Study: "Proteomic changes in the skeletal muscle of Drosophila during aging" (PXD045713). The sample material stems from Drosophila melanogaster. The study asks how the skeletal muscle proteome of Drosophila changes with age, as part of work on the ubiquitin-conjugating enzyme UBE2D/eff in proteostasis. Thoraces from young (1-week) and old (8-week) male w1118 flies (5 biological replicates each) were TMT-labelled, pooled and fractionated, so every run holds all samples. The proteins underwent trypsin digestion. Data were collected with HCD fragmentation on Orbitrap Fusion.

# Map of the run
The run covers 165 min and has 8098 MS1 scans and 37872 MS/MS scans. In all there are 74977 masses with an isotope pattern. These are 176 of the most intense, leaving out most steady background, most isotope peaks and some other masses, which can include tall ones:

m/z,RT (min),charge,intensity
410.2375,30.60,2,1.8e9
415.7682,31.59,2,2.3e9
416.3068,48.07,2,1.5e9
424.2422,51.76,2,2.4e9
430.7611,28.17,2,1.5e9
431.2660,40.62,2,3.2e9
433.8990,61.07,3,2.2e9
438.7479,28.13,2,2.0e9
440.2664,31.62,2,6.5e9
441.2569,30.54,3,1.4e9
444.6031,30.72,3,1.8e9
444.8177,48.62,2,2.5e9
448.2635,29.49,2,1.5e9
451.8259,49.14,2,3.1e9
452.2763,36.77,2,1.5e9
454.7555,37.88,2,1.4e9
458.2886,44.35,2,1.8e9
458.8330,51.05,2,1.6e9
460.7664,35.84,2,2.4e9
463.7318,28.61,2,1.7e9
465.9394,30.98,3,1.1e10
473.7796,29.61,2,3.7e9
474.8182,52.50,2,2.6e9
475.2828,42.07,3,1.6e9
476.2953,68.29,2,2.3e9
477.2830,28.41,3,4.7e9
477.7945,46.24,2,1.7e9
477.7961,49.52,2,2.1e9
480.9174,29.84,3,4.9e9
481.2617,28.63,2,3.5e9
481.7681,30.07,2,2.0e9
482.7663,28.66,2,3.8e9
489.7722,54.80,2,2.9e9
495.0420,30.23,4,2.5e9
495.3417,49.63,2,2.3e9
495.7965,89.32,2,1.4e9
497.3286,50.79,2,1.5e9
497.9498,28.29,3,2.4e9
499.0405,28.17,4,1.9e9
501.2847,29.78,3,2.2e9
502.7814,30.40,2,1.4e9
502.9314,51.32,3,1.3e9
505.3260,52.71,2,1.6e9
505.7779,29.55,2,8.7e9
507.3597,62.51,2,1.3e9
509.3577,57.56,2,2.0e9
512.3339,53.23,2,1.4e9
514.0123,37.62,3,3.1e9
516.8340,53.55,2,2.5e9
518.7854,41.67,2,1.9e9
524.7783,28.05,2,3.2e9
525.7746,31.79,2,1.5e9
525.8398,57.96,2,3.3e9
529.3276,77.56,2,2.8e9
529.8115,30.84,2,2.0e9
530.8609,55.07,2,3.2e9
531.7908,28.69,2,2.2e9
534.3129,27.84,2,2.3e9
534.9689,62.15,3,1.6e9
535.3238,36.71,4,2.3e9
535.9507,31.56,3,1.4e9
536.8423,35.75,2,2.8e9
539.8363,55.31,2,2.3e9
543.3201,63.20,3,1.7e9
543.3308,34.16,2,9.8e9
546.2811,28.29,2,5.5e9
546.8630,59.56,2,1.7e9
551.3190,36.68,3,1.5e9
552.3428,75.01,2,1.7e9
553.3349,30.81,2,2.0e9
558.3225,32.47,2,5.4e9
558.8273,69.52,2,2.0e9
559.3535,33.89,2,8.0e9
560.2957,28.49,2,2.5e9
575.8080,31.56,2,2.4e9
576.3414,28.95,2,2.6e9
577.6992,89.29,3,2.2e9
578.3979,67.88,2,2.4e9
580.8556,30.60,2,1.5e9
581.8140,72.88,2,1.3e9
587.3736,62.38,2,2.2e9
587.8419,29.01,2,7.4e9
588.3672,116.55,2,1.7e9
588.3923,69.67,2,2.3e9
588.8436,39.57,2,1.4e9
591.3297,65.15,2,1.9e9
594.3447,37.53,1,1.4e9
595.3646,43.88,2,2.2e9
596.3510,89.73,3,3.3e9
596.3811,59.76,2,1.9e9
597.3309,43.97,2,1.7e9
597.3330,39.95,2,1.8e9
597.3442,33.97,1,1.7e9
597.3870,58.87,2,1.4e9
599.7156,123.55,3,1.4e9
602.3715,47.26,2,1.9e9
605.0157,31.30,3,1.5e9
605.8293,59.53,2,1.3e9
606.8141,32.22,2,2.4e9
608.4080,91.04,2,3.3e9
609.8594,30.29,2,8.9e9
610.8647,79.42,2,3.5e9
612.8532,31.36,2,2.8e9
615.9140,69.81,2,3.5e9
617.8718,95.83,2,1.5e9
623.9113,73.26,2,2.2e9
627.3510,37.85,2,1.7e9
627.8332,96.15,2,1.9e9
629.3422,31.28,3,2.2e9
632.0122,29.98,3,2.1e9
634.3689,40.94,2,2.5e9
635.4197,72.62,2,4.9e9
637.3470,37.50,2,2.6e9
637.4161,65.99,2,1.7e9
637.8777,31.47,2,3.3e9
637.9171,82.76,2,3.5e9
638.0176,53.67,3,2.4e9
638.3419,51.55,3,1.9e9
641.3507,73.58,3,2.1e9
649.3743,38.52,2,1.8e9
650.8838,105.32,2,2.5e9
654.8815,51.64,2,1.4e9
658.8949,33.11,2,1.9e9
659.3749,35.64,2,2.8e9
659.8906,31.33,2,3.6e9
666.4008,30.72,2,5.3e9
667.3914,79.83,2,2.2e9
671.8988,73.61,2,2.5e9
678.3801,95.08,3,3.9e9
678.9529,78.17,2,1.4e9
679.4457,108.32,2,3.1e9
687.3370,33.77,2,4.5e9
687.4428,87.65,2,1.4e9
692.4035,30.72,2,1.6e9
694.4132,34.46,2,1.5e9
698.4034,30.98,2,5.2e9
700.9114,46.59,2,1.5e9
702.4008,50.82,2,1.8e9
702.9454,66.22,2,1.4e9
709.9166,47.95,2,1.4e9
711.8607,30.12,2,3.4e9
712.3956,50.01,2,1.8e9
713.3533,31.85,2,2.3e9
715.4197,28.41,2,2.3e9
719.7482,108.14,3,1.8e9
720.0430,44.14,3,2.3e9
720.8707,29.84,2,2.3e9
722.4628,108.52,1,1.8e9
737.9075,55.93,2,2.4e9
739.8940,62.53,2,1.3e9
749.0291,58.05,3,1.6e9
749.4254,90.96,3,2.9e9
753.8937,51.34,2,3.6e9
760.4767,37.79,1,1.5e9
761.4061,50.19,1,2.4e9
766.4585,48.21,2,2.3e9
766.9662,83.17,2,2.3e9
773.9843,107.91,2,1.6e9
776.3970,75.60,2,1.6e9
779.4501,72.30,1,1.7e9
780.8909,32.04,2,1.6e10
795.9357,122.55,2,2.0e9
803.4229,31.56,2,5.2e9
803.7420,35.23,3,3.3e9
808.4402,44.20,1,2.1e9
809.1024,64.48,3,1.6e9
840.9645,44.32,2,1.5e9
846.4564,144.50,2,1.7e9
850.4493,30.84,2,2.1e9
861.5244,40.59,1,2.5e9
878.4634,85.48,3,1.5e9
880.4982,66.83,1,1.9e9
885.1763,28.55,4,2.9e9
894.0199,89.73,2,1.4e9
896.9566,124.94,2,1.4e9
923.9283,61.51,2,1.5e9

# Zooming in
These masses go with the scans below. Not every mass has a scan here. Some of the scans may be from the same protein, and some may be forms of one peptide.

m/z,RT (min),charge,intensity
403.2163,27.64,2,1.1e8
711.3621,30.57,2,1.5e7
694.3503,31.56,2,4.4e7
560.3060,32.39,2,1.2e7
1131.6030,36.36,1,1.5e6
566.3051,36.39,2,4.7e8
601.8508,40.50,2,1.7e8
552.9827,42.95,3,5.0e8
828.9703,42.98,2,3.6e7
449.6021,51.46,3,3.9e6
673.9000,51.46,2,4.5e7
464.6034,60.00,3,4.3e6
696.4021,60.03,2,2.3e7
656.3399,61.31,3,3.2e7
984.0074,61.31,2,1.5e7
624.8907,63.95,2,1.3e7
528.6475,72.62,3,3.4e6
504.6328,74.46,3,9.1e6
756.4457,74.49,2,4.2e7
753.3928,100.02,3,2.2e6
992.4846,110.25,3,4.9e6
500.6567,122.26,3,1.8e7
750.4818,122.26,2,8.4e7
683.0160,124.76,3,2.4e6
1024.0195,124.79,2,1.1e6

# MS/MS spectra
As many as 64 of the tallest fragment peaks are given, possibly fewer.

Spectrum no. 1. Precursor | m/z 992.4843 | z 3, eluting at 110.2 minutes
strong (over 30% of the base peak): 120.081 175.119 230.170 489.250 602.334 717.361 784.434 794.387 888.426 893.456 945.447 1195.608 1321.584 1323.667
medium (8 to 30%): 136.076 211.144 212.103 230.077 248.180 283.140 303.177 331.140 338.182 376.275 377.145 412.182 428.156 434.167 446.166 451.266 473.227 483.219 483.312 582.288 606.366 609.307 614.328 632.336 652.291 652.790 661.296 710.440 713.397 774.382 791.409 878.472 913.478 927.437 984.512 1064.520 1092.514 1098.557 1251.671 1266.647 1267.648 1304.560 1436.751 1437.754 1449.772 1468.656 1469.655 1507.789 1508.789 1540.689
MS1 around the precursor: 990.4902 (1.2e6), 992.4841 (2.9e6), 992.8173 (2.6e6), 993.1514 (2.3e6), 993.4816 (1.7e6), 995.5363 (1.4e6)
Peak assignments: 175.119 (y1); 338.182 (y2); 451.266 (y3); 614.328 (y4); 713.397 (y5); 784.434 (y6); 913.478 (y7); 984.512 (y8); 1098.557 (y9); 1195.608 (y10); 1266.647 (y11); 1323.667 (y12); 1436.751 (y13); 1507.789 (y14); 489.250 (b3); 602.334 (b4); 717.361 (b5); 774.382 (b6); 888.426 (b7); 945.447 (b8); 1092.514 (b9); 1321.584 (b11); 1468.656 (b12); 927.437 (b8-H2O); 1304.560 (b11-NH3); 1064.520 (a9); 212.103 (int PN); 230.077 (int ND); 283.140 (int APN); 377.145 (int FND); 412.182 (int PNAE); 434.167 (int GFND); 483.219 (int PNAEA); 582.288 (int PNAEAV); 120.081 (immonium F); 136.076 (immonium Y); 230.170 (intact tag); 1267.648 (y11 iso1); 1437.754 (y13 iso1); 1469.655 (b12 iso1); 1508.789 (y14 iso1)
Leading candidate: (+229.16)-GSDIDGNGFNDFAIGAPNAEAVYLYR [99%]
Source protein: Integrin alpha-PS3 (scb, O44386) (or a close relative)

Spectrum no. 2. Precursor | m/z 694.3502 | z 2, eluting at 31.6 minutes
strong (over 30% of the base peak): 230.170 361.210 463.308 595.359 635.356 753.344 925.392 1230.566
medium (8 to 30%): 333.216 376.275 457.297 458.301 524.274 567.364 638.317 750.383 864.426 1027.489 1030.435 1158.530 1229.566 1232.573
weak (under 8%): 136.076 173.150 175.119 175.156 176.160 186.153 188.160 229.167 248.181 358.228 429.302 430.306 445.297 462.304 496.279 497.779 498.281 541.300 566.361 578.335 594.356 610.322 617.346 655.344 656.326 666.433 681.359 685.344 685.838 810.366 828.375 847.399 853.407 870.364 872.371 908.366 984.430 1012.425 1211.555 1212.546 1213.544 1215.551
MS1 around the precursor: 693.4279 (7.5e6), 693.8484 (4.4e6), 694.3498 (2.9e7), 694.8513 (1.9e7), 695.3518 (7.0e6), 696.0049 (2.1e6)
Peak assignments: 376.275 (y1); 463.308 (y2); 578.335 (y3); 635.356 (y4); 750.383 (y5); 864.426 (y6); 1027.489 (y7); 361.210 (b1); 524.274 (b2); 638.317 (b3); 753.344 (b4); 810.366 (b5); 925.392 (b6); 1012.425 (b7); 445.297 (y2-H2O); 617.346 (y4-H2O); 847.399 (y6-NH3); 908.366 (b6-NH3); 333.216 (a1); 496.279 (a2); 610.322 (a3); 984.430 (a7); 685.344 (parent-H2O(2+)); 685.838 (parent-NH3(2+)); 136.076 (immonium Y); 230.170 (intact tag)
Leading candidate: (+229.16)-MYNDGDSK(+229.16) [99%]
Source protein: Calcyclin-binding protein (Dmel\CG3226, Q9W3Y3)

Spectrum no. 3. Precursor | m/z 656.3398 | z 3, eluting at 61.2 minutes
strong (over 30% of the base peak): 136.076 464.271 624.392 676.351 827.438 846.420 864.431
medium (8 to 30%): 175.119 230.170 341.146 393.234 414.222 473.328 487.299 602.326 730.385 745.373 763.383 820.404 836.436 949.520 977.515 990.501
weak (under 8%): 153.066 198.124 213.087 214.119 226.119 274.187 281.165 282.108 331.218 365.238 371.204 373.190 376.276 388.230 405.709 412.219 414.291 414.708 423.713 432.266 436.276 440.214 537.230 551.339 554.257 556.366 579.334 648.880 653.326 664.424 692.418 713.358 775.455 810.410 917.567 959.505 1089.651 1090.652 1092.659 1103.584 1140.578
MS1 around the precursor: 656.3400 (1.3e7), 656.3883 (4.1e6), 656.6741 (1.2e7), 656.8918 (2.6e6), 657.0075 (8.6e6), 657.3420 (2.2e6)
Peak assignments: 175.119 (y1); 274.187 (y2); 388.230 (y3); 487.299 (y4); 602.326 (y5); 730.385 (y6); 827.438 (y7); 414.222 (y7(2+)); 990.501 (y8); 1103.584 (y9); 393.234 (b1); 464.271 (b2); 676.351 (b4); 763.383 (b5); 864.431 (b6); 977.515 (b7); 1140.578 (b8); 371.204 (y3-NH3); 713.358 (y6-NH3); 810.410 (y7-NH3); 405.709 (y7-NH3(2+)); 745.373 (b5-H2O); 846.420 (b6-H2O); 959.505 (b7-H2O); 365.238 (a1); 436.276 (a2); 836.436 (a6); 949.520 (a7); 198.124 (int PQ-CO); 213.087 (int PD); 214.119 (int VN); 226.119 (int PQ); 341.146 (int PQD); 440.214 (int PQDV); 554.257 (int PQDVN); 653.326 (int PQDVNV); 136.076 (immonium Y); 230.170 (intact tag)
Leading candidate: (+229.16)-YAPDSTLYPQDVNVR [99%]
Source protein: GST-containing FLYWCH zinc-finger protein (gfzf, Q6NP69)

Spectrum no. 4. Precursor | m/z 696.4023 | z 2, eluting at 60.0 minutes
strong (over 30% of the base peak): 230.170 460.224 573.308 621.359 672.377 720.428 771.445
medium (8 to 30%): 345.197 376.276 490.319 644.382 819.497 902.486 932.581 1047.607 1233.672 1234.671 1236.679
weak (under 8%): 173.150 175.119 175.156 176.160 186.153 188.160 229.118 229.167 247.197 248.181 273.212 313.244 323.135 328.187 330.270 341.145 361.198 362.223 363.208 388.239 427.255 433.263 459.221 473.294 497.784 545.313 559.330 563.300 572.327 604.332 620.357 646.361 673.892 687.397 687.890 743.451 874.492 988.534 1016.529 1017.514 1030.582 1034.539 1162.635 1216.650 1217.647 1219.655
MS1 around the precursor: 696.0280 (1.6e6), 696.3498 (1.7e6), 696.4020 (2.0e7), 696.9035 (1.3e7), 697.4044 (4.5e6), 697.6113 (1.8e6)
Peak assignments: 376.276 (y1); 490.319 (y2); 621.359 (y3); 720.428 (y4); 819.497 (y5); 932.581 (y6); 1047.607 (y7); 345.197 (b1); 460.224 (b2); 573.308 (b3); 672.377 (b4); 771.445 (b5); 902.486 (b6); 1016.529 (b7); 473.294 (y2-NH3); 604.332 (y3-NH3); 1030.582 (y7-NH3); 545.313 (a3); 644.382 (a4); 743.451 (a5); 874.492 (a6); 988.534 (a7); 687.397 (parent-H2O(2+)); 687.890 (parent-NH3(2+)); 229.118 (int DI); 328.187 (int DIV); 427.255 (int DIVV); 230.170 (intact tag)
Leading candidate: (+229.16)-DDIVVMNK(+229.16) [99%]
Source protein: LD05679p (Lipt1, Q8SX78)

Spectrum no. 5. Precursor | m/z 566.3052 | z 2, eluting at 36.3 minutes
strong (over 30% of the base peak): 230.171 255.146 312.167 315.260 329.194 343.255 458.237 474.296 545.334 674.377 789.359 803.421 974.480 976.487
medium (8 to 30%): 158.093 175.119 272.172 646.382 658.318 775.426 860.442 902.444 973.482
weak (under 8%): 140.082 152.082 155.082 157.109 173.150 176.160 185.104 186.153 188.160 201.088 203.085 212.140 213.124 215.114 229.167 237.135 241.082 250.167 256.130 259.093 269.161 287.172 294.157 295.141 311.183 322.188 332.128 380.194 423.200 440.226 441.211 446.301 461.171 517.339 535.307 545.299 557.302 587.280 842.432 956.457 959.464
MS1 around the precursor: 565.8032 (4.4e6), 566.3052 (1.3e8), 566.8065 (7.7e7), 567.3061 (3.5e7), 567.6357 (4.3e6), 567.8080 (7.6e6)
Peak assignments: 175.119 (y1); 272.172 (y2); 329.194 (y3); 458.237 (y4); 587.280 (y5); 658.318 (y6); 789.359 (y7); 343.255 (b1); 474.296 (b2); 545.334 (b3); 674.377 (b4); 803.421 (b5); 860.442 (b6); 157.109 (y1-H2O); 158.093 (y1-NH3); 255.146 (y2-NH3); 311.183 (y3-H2O); 312.167 (y3-NH3); 440.226 (y4-H2O); 441.211 (y4-NH3); 842.432 (b6-H2O); 315.260 (a1); 446.301 (a2); 517.339 (a3); 646.382 (a4); 775.426 (a5); 557.302 (parent-H2O(2+)); 155.082 (int GP); 201.088 (int AE); 203.085 (int MA); 241.082 (int EE-H2O); 259.093 (int EE); 332.128 (int MAE); 461.171 (int MAEE); 230.171 (intact tag)
Leading candidate: (+229.16)-IMAEEGPR [99%]
Source protein: Electrogenic aspartate/glutamate antiporter Aralar, mitochondrial (Aralar, Q9VA73)

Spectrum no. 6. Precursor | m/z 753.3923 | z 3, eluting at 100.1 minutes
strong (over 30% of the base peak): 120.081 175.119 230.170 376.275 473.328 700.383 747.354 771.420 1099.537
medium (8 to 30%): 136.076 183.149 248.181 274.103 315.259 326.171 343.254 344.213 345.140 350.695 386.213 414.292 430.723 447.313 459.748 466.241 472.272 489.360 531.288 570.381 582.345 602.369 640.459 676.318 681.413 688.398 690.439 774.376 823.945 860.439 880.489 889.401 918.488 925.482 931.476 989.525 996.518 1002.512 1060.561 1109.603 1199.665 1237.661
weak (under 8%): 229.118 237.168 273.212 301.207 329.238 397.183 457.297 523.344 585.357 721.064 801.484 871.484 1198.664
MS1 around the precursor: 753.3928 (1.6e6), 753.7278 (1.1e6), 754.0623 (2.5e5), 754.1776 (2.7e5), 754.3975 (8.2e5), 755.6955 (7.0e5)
Peak assignments: 175.119 (y1); 531.288 (y4); 774.376 (y6); 889.401 (y7); 1099.537 (y9); 344.213 (b1); 472.272 (b2); 585.357 (b3); 700.383 (b4); 771.420 (b5); 918.488 (b6); 989.525 (b7); 1060.561 (b8); 326.171 (int PLD); 120.081 (immonium F); 230.170 (intact tag)
Leading candidate: (+229.16)-NQLDAFAAVPLDQDLQDR [99%]
Source protein: Insulin-like receptor (InR, P09208)

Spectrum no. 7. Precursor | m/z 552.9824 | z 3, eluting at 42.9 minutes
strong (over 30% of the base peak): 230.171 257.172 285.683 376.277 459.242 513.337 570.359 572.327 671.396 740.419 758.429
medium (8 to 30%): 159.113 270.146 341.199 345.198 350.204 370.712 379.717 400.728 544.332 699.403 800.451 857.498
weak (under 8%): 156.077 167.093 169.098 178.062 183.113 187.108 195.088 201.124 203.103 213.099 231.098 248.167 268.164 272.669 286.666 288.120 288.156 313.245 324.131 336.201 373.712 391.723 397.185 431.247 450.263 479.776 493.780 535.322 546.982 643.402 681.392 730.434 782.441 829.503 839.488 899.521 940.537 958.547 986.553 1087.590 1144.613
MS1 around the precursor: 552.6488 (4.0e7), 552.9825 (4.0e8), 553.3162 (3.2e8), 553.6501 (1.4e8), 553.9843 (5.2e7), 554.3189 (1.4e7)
Peak assignments: 376.277 (y1); 513.337 (y2); 257.172 (y2(2+)); 570.359 (y3); 285.683 (y3(2+)); 699.403 (y4); 350.204 (y4(2+)); 800.451 (y5); 400.728 (y5(2+)); 899.521 (y6); 450.263 (y6(2+)); 986.553 (y7); 493.780 (y7(2+)); 345.198 (b1); 459.242 (b2); 572.327 (b3); 671.396 (b4); 758.429 (b5); 857.498 (b6); 958.547 (b7); 1087.590 (b8); 1144.613 (b9); 681.392 (y4-H2O); 341.199 (y4-H2O(2+)); 782.441 (y5-H2O); 391.723 (y5-H2O(2+)); 740.419 (b5-H2O); 839.488 (b6-H2O); 940.537 (b7-H2O); 431.247 (a2); 544.332 (a3); 643.402 (a4); 730.434 (a5); 829.503 (a6); 546.982 (parent-H2O(3+)); 159.113 (int VS-CO); 167.093 (int GH-CO); 169.098 (int VS-H2O); 183.113 (int VT-H2O); 187.108 (int VS); 195.088 (int GH); 201.124 (int VT); 203.103 (int TE-CO); 231.098 (int TE); 270.146 (int SVT-H2O); 288.120 (int TEG); 288.156 (int SVT); 324.131 (int EGH); 230.171 (intact tag)
Leading candidate: (+229.16)-DNLVSVTEGHK(+229.16) [99%]
Source protein: Electrogenic aspartate/glutamate antiporter Aralar, mitochondrial (Aralar, Q9VA73)

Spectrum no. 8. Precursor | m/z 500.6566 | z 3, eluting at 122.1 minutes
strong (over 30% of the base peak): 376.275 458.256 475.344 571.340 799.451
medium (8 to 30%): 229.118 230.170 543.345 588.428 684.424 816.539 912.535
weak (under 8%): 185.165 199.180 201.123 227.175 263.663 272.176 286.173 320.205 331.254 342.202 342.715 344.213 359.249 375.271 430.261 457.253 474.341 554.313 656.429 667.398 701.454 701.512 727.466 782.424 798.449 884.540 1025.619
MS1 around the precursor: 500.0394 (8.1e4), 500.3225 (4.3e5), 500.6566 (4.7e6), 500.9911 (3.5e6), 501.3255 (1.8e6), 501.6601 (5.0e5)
Peak assignments: 376.275 (y1); 475.344 (y2); 588.428 (y3); 701.512 (y4); 816.539 (y5); 344.213 (b1); 458.256 (b2); 571.340 (b3); 684.424 (b4); 799.451 (b5); 912.535 (b6); 1025.619 (b7); 359.249 (y1-NH3); 554.313 (b3-NH3); 667.398 (b4-NH3); 782.424 (b5-NH3); 430.261 (a2); 543.345 (a3); 656.429 (a4); 884.540 (a6); 199.180 (int LI-CO); 201.123 (int ID-CO); 227.175 (int LI); 229.118 (int ID); 342.202 (int LID); 230.170 (intact tag)
Leading candidate: (+229.16)-NNLIDLLVK(+229.16) [99%]
Source protein: GH04232p (CT16527, Q9VPZ5)

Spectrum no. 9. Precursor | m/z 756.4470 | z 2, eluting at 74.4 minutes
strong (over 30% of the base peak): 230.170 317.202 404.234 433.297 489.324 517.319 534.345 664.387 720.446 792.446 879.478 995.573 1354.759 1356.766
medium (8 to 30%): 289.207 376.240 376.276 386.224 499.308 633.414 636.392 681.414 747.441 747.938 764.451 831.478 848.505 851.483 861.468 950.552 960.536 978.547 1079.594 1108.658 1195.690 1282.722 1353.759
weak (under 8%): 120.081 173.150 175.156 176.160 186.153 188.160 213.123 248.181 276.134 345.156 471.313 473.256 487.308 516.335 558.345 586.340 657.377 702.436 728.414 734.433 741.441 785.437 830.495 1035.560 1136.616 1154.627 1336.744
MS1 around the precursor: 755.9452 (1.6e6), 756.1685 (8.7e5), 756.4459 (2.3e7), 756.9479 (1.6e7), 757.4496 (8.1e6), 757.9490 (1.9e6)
Peak assignments: 376.276 (y1); 433.297 (y2); 534.345 (y3); 633.414 (y4); 720.446 (y5); 848.505 (y6); 995.573 (y7); 1108.658 (y8); 1195.690 (y9); 317.202 (b1); 404.234 (b2); 517.319 (b3); 664.387 (b4); 792.446 (b5); 879.478 (b6); 978.547 (b7); 1079.594 (b8); 1136.616 (b9); 516.335 (y3-H2O); 702.436 (y5-H2O); 830.495 (y6-H2O); 831.478 (y6-NH3); 386.224 (b2-H2O); 499.308 (b3-H2O); 861.468 (b6-H2O); 960.536 (b7-H2O); 289.207 (a1); 376.240 (a2); 489.324 (a3); 636.392 (a4); 764.451 (a5); 851.483 (a6); 950.552 (a7); 747.441 (parent-H2O(2+)); 747.938 (parent-NH3(2+)); 276.134 (int FQ); 120.081 (immonium F); 230.170 (intact tag)
Leading candidate: (+229.16)-SSIFQSVTGK(+229.16) [99%]
Source protein: GH04232p (CT16527, Q9VPZ5)

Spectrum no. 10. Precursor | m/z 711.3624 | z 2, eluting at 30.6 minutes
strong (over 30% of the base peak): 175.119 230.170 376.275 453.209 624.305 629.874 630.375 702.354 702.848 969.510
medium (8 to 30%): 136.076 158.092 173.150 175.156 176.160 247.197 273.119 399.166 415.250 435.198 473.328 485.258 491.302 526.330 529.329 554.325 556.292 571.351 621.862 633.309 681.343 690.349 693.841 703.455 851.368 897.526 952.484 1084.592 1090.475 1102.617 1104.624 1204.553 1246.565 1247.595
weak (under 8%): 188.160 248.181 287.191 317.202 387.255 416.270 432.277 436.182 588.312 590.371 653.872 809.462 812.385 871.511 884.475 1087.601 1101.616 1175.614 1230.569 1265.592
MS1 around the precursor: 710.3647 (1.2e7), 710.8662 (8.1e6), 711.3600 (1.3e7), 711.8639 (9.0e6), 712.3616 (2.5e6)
Peak assignments: 175.119 (y1); 453.209 (y3); 851.368 (y6); 287.191 (b1); 415.250 (b2); 571.351 (b3); 969.510 (b6); 485.258 (b6(2+)); 1247.595 (b8); 624.305 (b8(2+)); 158.092 (y1-NH3); 273.119 (y2-NH3); 435.198 (y3-H2O); 436.182 (y3-NH3); 554.325 (b3-NH3); 952.484 (b6-NH3); 1230.569 (b8-NH3); 387.255 (a2); 702.354 (parent-H2O(2+)); 702.848 (parent-NH3(2+)); 399.166 (int PWD); 136.076 (immonium Y); 230.170 (intact tag)
Leading candidate: (+229.16)-GQRPWDYDR [95%]
Source protein: Uncharacterized protein (lncRNA:CR45045, A0A6H2EDS4)

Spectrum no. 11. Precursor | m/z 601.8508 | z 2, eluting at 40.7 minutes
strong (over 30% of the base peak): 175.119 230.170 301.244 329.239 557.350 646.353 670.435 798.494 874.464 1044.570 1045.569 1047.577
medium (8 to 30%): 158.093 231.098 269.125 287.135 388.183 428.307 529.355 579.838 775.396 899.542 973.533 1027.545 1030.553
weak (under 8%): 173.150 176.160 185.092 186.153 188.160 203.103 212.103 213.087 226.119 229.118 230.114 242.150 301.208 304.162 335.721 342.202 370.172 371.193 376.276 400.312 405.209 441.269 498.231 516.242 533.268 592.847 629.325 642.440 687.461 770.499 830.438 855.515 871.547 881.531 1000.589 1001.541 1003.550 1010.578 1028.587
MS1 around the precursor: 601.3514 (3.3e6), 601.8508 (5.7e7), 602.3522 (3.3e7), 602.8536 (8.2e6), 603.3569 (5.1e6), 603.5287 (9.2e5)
Peak assignments: 175.119 (y1); 304.162 (y2); 405.209 (y3); 533.268 (y4); 646.353 (y5); 775.396 (y6); 874.464 (y7); 329.239 (b1); 428.307 (b2); 557.350 (b3); 670.435 (b4); 798.494 (b5); 899.542 (b6); 1028.587 (b7); 158.093 (y1-NH3); 287.135 (y2-NH3); 388.183 (y3-NH3); 516.242 (y4-NH3); 629.325 (y5-NH3); 881.531 (b6-H2O); 1010.578 (b7-H2O); 301.244 (a1); 400.312 (a2); 529.355 (a3); 642.440 (a4); 770.499 (a5); 871.547 (a6); 1000.589 (a7); 592.847 (parent-H2O(2+)); 203.103 (int TE-CO); 212.103 (int QT-H2O); 213.087 (int TE-H2O); 229.118 (int VE); 230.114 (int QT); 231.098 (int TE); 242.150 (int IQ); 342.202 (int VEI); 371.193 (int EIQ); 230.170 (intact tag)
Leading candidate: (+229.16)-VVEIQTER [99%]
Source protein: Spectrin beta chain (beta-Spec, M9PF16)

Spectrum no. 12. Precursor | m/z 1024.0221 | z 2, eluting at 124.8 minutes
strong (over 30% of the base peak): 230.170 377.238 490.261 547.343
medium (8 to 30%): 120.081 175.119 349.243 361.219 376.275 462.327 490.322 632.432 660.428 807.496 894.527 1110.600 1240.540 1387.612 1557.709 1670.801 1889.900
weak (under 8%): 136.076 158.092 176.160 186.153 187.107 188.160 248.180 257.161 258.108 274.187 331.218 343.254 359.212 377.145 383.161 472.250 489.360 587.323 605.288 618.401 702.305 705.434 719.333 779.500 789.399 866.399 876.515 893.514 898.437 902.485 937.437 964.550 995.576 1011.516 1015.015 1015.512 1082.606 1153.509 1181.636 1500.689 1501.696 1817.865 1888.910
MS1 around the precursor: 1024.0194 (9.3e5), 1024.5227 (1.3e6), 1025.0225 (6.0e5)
Peak assignments: 175.119 (y1); 274.187 (y2); 361.219 (y3); 490.261 (y4); 605.288 (y5); 719.333 (y6); 866.399 (y7); 937.437 (y8); 1153.509 (y10); 1240.540 (y11); 1387.612 (y12); 1500.689 (y13); 1557.709 (y14); 1670.801 (y15); 377.238 (b1); 490.322 (b2); 547.343 (b3); 660.428 (b4); 807.496 (b5); 894.527 (b6); 1110.600 (b8); 1181.636 (b9); 158.092 (y1-NH3); 257.161 (y2-NH3); 472.250 (y4-H2O); 702.305 (y6-NH3); 876.515 (b6-H2O); 349.243 (a1); 462.327 (a2); 632.432 (a4); 779.500 (a5); 1082.606 (a8); 1015.015 (parent-H2O(2+)); 1015.512 (parent-NH3(2+)); 187.107 (int SV); 377.145 (int FND); 120.081 (immonium F); 230.170 (intact tag); 1501.696 (y13 iso1)
Leading candidate: (+229.16)-FLGLFSESAFNDESVR [99%]
Source protein: Electrogenic aspartate/glutamate antiporter Aralar, mitochondrial (Aralar, Q9VA73)

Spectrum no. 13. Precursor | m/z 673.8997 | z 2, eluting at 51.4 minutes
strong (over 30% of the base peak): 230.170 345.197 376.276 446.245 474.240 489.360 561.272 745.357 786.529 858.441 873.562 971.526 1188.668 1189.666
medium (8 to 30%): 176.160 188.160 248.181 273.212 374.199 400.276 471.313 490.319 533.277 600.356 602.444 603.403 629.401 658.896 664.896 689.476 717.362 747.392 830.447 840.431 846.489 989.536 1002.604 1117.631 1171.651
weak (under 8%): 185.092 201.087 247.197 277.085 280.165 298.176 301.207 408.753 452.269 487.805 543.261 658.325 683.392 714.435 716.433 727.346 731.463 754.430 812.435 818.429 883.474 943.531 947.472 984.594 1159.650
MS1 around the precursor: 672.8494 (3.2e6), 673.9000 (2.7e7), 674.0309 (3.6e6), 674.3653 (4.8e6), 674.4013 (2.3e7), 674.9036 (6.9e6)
Peak assignments: 376.276 (y1); 489.360 (y2); 602.444 (y3); 689.476 (y4); 786.529 (y5); 873.562 (y6); 1002.604 (y7); 345.197 (b1); 474.240 (b2); 561.272 (b3); 658.325 (b4); 745.357 (b5); 858.441 (b6); 971.526 (b7); 984.594 (y7-H2O); 543.261 (b3-H2O); 727.346 (b5-H2O); 840.431 (b6-H2O); 446.245 (a2); 533.277 (a3); 717.362 (a5); 830.447 (a6); 943.531 (a7); 664.896 (parent-H2O(2+)); 185.092 (int SP); 280.165 (int PSL-H2O); 298.176 (int PSL); 230.170 (intact tag)
Leading candidate: (+229.16)-DESPSLLK(+229.16) [99%]
Source protein: a variant or close relative of Electrogenic aspartate/glutamate antiporter Aralar, mitochondrial (Aralar, Q9VA73)

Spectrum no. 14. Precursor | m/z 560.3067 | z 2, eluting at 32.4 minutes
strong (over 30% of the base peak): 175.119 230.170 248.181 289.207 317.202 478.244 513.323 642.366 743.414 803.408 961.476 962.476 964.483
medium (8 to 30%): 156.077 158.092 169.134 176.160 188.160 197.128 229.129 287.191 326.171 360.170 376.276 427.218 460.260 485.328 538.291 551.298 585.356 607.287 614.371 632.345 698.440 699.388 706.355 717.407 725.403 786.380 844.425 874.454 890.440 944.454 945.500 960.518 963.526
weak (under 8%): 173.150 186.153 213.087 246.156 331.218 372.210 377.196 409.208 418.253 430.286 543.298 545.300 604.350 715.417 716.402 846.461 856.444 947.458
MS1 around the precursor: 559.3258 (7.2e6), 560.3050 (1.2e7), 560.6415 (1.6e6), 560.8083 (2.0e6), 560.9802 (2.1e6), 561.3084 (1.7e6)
Peak assignments: 175.119 (y1); 246.156 (y2); 377.196 (y3); 478.244 (y4); 607.287 (y5); 706.355 (y6); 803.408 (y7); 317.202 (b1); 513.323 (b3); 642.366 (b4); 743.414 (b5); 874.454 (b6); 158.092 (y1-NH3); 229.129 (y2-NH3); 360.170 (y3-NH3); 786.380 (y7-NH3); 725.403 (b5-H2O); 856.444 (b6-H2O); 289.207 (a1); 485.328 (a3); 614.371 (a4); 715.417 (a5); 846.461 (a6); 551.298 (parent-H2O(2+)); 169.134 (int PV-CO); 197.128 (int PV); 326.171 (int PVE); 427.218 (int PVET); 230.170 (intact tag)
Leading candidate: (+229.16)-SPVETMAR [99%]
Source protein: Integrin alpha-PS3 (scb, O44386)

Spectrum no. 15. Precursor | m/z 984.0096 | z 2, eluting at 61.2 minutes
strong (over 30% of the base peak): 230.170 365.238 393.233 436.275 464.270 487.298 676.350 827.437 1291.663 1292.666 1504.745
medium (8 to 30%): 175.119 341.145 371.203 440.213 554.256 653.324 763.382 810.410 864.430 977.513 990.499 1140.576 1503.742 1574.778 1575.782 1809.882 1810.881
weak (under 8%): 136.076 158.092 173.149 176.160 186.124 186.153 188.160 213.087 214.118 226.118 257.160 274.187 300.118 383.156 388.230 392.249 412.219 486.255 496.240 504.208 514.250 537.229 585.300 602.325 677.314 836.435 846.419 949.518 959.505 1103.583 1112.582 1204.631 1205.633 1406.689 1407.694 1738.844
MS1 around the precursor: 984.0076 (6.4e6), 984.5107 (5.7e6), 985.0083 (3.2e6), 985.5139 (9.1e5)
Same neutral mass as scan 3, at another charge and at about the same time. Recurring here: that scan's y1, y2, y3, y4, y5, y7, y8 and y9.
Peak assignments: 175.119 (y1); 274.187 (y2); 388.230 (y3); 487.298 (y4); 602.325 (y5); 827.437 (y7); 990.499 (y8); 1103.583 (y9); 1204.631 (y10); 1291.663 (y11); 1406.689 (y12); 1503.742 (y13); 1574.778 (y14); 393.233 (b1); 464.270 (b2); 676.350 (b4); 763.382 (b5); 864.430 (b6); 977.513 (b7); 1140.576 (b8); 158.092 (y1-NH3); 257.160 (y2-NH3); 371.203 (y3-NH3); 585.300 (y5-NH3); 810.410 (y7-NH3); 846.419 (b6-H2O); 959.505 (b7-H2O); 365.238 (a1); 436.275 (a2); 836.435 (a6); 949.518 (a7); 1112.582 (a8); 186.124 (int VN-CO); 213.087 (int PD); 214.118 (int VN); 226.118 (int PQ); 300.118 (int PDS); 341.145 (int PQD); 440.213 (int PQDV); 504.208 (int YPQD); 514.250 (int PDSTL); 554.256 (int PQDVN); 653.324 (int PQDVNV); 677.314 (int PDSTLY); 136.076 (immonium Y); 230.170 (intact tag); 1205.633 (y10 iso1); 1292.666 (y11 iso1); 1407.694 (y12 iso1); 1504.745 (y13 iso1); 1575.782 (y14 iso1)
Leading candidate: (+229.16)-YAPDSTLYPQDVNVR [99%]
Source protein: GST-containing FLYWCH zinc-finger protein (gfzf, Q6NP69)

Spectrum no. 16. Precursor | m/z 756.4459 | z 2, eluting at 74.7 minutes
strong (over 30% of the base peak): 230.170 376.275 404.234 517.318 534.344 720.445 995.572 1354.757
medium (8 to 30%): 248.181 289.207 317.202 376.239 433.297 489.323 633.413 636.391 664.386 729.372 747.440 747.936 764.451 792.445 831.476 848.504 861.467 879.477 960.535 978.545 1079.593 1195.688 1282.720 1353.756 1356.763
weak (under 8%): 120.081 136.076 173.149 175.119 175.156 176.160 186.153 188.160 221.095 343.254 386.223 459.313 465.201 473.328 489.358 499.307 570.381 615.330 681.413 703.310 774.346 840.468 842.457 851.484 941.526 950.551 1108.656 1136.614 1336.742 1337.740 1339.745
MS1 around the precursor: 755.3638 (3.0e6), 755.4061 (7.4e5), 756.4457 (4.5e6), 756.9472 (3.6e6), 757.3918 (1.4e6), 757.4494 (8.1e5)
Same precursor as scan 9 and at about the same time. The peaks in common include that scan's y2, y3, y4, y5, y6, y7, y8 and y9.
Peak assignments: 376.275 (y1); 433.297 (y2); 534.344 (y3); 633.413 (y4); 720.445 (y5); 848.504 (y6); 995.572 (y7); 1108.656 (y8); 1195.688 (y9); 317.202 (b1); 404.234 (b2); 517.318 (b3); 664.386 (b4); 792.445 (b5); 879.477 (b6); 978.545 (b7); 1079.593 (b8); 1136.614 (b9); 831.476 (y6-NH3); 386.223 (b2-H2O); 499.307 (b3-H2O); 861.467 (b6-H2O); 960.535 (b7-H2O); 289.207 (a1); 376.239 (a2); 489.323 (a3); 636.391 (a4); 764.451 (a5); 851.484 (a6); 950.551 (a7); 747.440 (parent-H2O(2+)); 747.936 (parent-NH3(2+)); 120.081 (immonium F); 230.170 (intact tag)
Leading candidate: (+229.16)-SSIFQSVTGK(+229.16) [99%]
Source protein: GH04232p (CT16527, Q9VPZ5)

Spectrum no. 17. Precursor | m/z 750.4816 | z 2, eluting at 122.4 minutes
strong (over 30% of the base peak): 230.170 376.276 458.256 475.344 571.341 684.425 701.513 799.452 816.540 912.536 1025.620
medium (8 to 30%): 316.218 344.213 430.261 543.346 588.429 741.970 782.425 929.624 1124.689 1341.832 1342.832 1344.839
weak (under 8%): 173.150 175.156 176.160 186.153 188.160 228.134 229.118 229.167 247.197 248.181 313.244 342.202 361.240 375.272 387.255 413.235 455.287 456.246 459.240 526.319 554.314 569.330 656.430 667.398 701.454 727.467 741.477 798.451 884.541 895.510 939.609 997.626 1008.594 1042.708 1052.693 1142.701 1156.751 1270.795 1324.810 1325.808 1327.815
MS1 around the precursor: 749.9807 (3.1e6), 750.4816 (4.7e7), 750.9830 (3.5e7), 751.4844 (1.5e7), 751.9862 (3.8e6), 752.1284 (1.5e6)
Same neutral mass as scan 8, at another charge and at about the same time. The peaks in common include that scan's b5, b6, b7, y1, y2, y3, y4 and y5.
Peak assignments: 376.276 (y1); 475.344 (y2); 588.429 (y3); 701.513 (y4); 816.540 (y5); 929.624 (y6); 1042.708 (y7); 1156.751 (y8); 344.213 (b1); 458.256 (b2); 571.341 (b3); 684.425 (b4); 799.452 (b5); 912.536 (b6); 1025.620 (b7); 1124.689 (b8); 554.314 (b3-NH3); 667.398 (b4-NH3); 782.425 (b5-NH3); 895.510 (b6-NH3); 1008.594 (b7-NH3); 316.218 (a1); 430.261 (a2); 543.346 (a3); 656.430 (a4); 884.541 (a6); 997.626 (a7); 741.477 (parent-H2O(2+)); 741.970 (parent-NH3(2+)); 228.134 (int NL); 229.118 (int ID); 342.202 (int LID); 455.287 (int LIDL); 456.246 (int NLID); 230.170 (intact tag)
Leading candidate: (+229.16)-NNLIDLLVK(+229.16) [99%]
Source protein: GH04232p (CT16527, Q9VPZ5)

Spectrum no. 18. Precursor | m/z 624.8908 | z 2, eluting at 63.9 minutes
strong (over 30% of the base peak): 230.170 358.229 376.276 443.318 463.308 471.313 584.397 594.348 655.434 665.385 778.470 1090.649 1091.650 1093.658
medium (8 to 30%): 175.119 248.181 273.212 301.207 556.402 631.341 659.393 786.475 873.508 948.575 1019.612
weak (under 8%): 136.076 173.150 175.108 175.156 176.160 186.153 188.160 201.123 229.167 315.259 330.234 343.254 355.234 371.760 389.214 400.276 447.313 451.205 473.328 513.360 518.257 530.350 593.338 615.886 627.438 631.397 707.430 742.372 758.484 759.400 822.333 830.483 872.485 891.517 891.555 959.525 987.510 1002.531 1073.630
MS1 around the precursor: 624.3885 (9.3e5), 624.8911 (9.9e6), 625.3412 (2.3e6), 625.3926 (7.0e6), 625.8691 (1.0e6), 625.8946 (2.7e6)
Peak assignments: 376.276 (y1); 463.308 (y2); 594.348 (y3); 665.385 (y4); 778.470 (y5); 948.575 (y7); 301.207 (b1); 400.276 (b2); 471.313 (b3); 584.397 (b4); 655.434 (b5); 786.475 (b6); 873.508 (b7); 273.212 (a1); 443.318 (a3); 556.402 (a4); 627.438 (a5); 758.484 (a6); 615.886 (parent-H2O(2+)); 355.234 (int VAIA); 230.170 (intact tag)
Leading candidate: (+229.16)-AVAIAMSK(+229.16) [45%]; alternatively (+229.16)-VAAIAMSK(+229.16) [30%]; alternatively another sequence or form [25%]
The peaks leave doubt about the order of one residue pair.

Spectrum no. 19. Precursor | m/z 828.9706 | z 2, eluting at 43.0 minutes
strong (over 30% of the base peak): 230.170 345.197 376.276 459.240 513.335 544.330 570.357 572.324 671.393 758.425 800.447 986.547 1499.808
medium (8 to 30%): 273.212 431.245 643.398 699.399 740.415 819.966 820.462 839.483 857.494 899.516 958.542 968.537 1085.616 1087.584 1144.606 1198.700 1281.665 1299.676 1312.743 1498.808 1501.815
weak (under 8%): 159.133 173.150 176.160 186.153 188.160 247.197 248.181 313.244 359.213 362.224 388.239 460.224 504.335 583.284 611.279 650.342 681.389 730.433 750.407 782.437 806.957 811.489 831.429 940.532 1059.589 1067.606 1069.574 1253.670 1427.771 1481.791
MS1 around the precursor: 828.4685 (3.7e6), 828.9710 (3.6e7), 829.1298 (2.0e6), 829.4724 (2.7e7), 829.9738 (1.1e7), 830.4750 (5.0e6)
The same neutral mass as scan 7, at another charge and at about the same time. Recurring here: scan 7's b9, y1, y2, y3, y4, y5, y6 and y7.
Peak assignments: 376.276 (y1); 513.335 (y2); 570.357 (y3); 699.399 (y4); 800.447 (y5); 899.516 (y6); 986.547 (y7); 1085.616 (y8); 1198.700 (y9); 1312.743 (y10); 345.197 (b1); 459.240 (b2); 572.324 (b3); 671.393 (b4); 758.425 (b5); 857.494 (b6); 958.542 (b7); 1087.584 (b8); 1144.606 (b9); 1281.665 (b10); 681.389 (y4-H2O); 782.437 (y5-H2O); 968.537 (y7-H2O); 1067.606 (y8-H2O); 740.415 (b5-H2O); 839.483 (b6-H2O); 940.532 (b7-H2O); 1069.574 (b8-H2O); 431.245 (a2); 544.330 (a3); 643.398 (a4); 730.433 (a5); 1059.589 (a8); 1253.670 (a10); 819.966 (parent-H2O(2+)); 820.462 (parent-NH3(2+)); 230.170 (intact tag)
Leading candidate: (+229.16)-DNLVSVTEGHK(+229.16) [99%]
Source protein: Electrogenic aspartate/glutamate antiporter Aralar, mitochondrial (Aralar, Q9VA73)

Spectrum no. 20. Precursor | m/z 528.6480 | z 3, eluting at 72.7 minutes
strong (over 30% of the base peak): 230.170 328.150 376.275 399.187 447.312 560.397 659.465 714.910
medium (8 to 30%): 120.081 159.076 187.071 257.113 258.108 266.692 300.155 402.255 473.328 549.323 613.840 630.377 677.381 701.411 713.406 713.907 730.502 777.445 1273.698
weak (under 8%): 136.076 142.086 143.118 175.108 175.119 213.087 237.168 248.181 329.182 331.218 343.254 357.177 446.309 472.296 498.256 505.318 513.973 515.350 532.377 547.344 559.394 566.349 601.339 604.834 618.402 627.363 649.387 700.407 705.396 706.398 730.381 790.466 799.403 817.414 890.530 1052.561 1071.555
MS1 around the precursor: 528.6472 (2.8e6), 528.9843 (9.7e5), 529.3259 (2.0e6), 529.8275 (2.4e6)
Peak assignments: 376.275 (y1); 532.377 (y2); 266.692 (y2(2+)); 627.363 (y8(2+)); 331.218 (b1); 402.255 (b2); 549.323 (b3); 677.381 (b4); 790.466 (b5); 1052.561 (b7); 604.834 (b8(2+)); 515.350 (y2-NH3); 630.377 (y3-NH3); 777.445 (y4-NH3); 890.530 (y5-NH3); 649.387 (a4); 120.081 (immonium F); 230.170 (intact tag)
Leading candidate: (+229.16)-TAFQLFDRK(+229.16) [99%]
Source protein: Electrogenic aspartate/glutamate antiporter Aralar, mitochondrial (Aralar, Q9VA73)

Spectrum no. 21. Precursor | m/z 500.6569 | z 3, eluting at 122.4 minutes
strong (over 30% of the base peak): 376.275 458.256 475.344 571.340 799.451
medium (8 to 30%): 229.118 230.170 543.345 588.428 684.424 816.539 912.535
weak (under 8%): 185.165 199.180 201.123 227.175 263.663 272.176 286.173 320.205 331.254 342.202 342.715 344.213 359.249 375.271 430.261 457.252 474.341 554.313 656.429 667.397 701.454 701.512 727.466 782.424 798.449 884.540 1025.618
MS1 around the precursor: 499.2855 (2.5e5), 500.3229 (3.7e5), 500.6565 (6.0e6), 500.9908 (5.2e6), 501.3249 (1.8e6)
Same neutral mass as scan 17, at another charge and at about the same time. The peaks in common include scan 17's b5, b6, b7, y1, y2, y3, y4 and y5.
Peak assignments: 376.275 (y1); 475.344 (y2); 588.428 (y3); 701.512 (y4); 816.539 (y5); 344.213 (b1); 458.256 (b2); 571.340 (b3); 684.424 (b4); 799.451 (b5); 912.535 (b6); 1025.618 (b7); 359.249 (y1-NH3); 554.313 (b3-NH3); 667.397 (b4-NH3); 782.424 (b5-NH3); 430.261 (a2); 543.345 (a3); 656.429 (a4); 884.540 (a6); 199.180 (int LI-CO); 201.123 (int ID-CO); 227.175 (int LI); 229.118 (int ID); 342.202 (int LID); 230.170 (intact tag)
Leading candidate: (+229.16)-NNLIDLLVK(+229.16) [99%]
Source protein: GH04232p (CT16527, Q9VPZ5)

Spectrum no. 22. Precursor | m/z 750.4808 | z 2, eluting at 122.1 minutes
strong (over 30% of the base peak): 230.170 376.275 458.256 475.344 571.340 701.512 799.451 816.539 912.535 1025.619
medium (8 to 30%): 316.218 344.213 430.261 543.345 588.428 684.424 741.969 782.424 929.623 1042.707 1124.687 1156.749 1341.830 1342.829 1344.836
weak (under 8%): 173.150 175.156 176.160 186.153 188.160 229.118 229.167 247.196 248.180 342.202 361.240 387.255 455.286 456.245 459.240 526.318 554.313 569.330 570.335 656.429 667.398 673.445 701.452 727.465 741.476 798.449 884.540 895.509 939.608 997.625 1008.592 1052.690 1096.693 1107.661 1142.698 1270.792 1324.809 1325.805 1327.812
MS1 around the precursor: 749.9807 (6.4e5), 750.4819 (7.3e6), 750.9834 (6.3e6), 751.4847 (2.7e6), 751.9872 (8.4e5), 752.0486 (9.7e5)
The same neutral mass as scan 8, in a different charge state and at about the same time. Recurring here: that scan's b5, b6, b7, y1, y2, y3, y4 and y5.
Peak assignments: 376.275 (y1); 475.344 (y2); 588.428 (y3); 701.512 (y4); 816.539 (y5); 929.623 (y6); 1042.707 (y7); 1156.749 (y8); 344.213 (b1); 458.256 (b2); 571.340 (b3); 684.424 (b4); 799.451 (b5); 912.535 (b6); 1025.619 (b7); 1124.687 (b8); 554.313 (b3-NH3); 667.398 (b4-NH3); 782.424 (b5-NH3); 895.509 (b6-NH3); 1008.592 (b7-NH3); 1107.661 (b8-NH3); 316.218 (a1); 430.261 (a2); 543.345 (a3); 656.429 (a4); 884.540 (a6); 997.625 (a7); 1096.693 (a8); 741.476 (parent-H2O(2+)); 741.969 (parent-NH3(2+)); 229.118 (int ID); 342.202 (int LID); 455.286 (int LIDL); 456.245 (int NLID); 230.170 (intact tag)
Leading candidate: (+229.16)-NNLIDLLVK(+229.16) [99%]
Source protein: GH04232p (CT16527, Q9VPZ5)

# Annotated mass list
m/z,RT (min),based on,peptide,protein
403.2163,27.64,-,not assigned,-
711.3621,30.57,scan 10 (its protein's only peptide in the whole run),(+229.16)-GQRPWDYDR,Uncharacterized protein (A0A6H2EDS4) (rests on one peptide)
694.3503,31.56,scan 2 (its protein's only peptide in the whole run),(+229.16)-MYNDGDSK(+229.16),Calcyclin-binding protein (Q9W3Y3) (rests on one peptide)
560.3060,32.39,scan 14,(+229.16)-SPVETMAR,scb
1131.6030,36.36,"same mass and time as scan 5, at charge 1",(+229.16)-IMAEEGPR,Aralar
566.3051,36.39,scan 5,(+229.16)-IMAEEGPR,Aralar
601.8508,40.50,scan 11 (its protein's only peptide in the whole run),(+229.16)-VVEIQTER,beta-Spec (rests on one peptide)
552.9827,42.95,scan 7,(+229.16)-DNLVSVTEGHK(+229.16),Aralar
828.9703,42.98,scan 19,(+229.16)-DNLVSVTEGHK(+229.16),Aralar
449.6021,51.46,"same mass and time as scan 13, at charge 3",(+229.16)-DESPSLLK(+229.16),a variant or close relative of Aralar
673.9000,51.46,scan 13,(+229.16)-DESPSLLK(+229.16),a variant or close relative of Aralar
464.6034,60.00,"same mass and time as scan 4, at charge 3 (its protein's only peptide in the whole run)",(+229.16)-DDIVVMNK(+229.16),Lipt1 (rests on one peptide)
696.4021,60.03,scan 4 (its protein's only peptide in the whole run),(+229.16)-DDIVVMNK(+229.16),Lipt1 (rests on one peptide)
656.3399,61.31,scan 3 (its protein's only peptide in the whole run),(+229.16)-YAPDSTLYPQDVNVR,gfzf (rests on one peptide)
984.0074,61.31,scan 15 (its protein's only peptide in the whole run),(+229.16)-YAPDSTLYPQDVNVR,gfzf (rests on one peptide)
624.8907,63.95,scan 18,(+229.16)-AVAIAMSK(+229.16) (only a guess),-
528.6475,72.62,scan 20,(+229.16)-TAFQLFDRK(+229.16),Aralar
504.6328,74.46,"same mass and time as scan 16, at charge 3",(+229.16)-SSIFQSVTGK(+229.16),GH04232p (Q9VPZ5)
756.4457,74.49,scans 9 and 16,(+229.16)-SSIFQSVTGK(+229.16),GH04232p (Q9VPZ5)
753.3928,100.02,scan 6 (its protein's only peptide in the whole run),(+229.16)-NQLDAFAAVPLDQDLQDR,InR (rests on one peptide)
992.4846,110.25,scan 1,(+229.16)-GSDIDGNGFNDFAIGAPNAEAVYLYR,scb (or a close relative)
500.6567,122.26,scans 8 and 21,(+229.16)-NNLIDLLVK(+229.16),GH04232p (Q9VPZ5)
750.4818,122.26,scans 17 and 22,(+229.16)-NNLIDLLVK(+229.16),GH04232p (Q9VPZ5)
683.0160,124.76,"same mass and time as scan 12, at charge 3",(+229.16)-FLGLFSESAFNDESVR,Aralar
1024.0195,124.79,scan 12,(+229.16)-FLGLFSESAFNDESVR,Aralar

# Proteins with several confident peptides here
- Scans 1 and 14: 2 peptides of Integrin alpha-PS3 (scb, O44386). These scans cover residues 403-410 and 481-506 of its 1115 residues. 1 of the peptides could also come from a close relative.
- Scans 5, 7, 12, 13, 19 and 20: 5 peptides of Electrogenic aspartate/glutamate antiporter Aralar, mitochondrial (Aralar, Q9VA73) or of its close relatives.
- Scans 8, 9, 16, 17, 21 and 22: 2 peptides of GH04232p (CT16527, Q9VPZ5). These scans cover residues 552-560 and 572-581 of its 665 residues.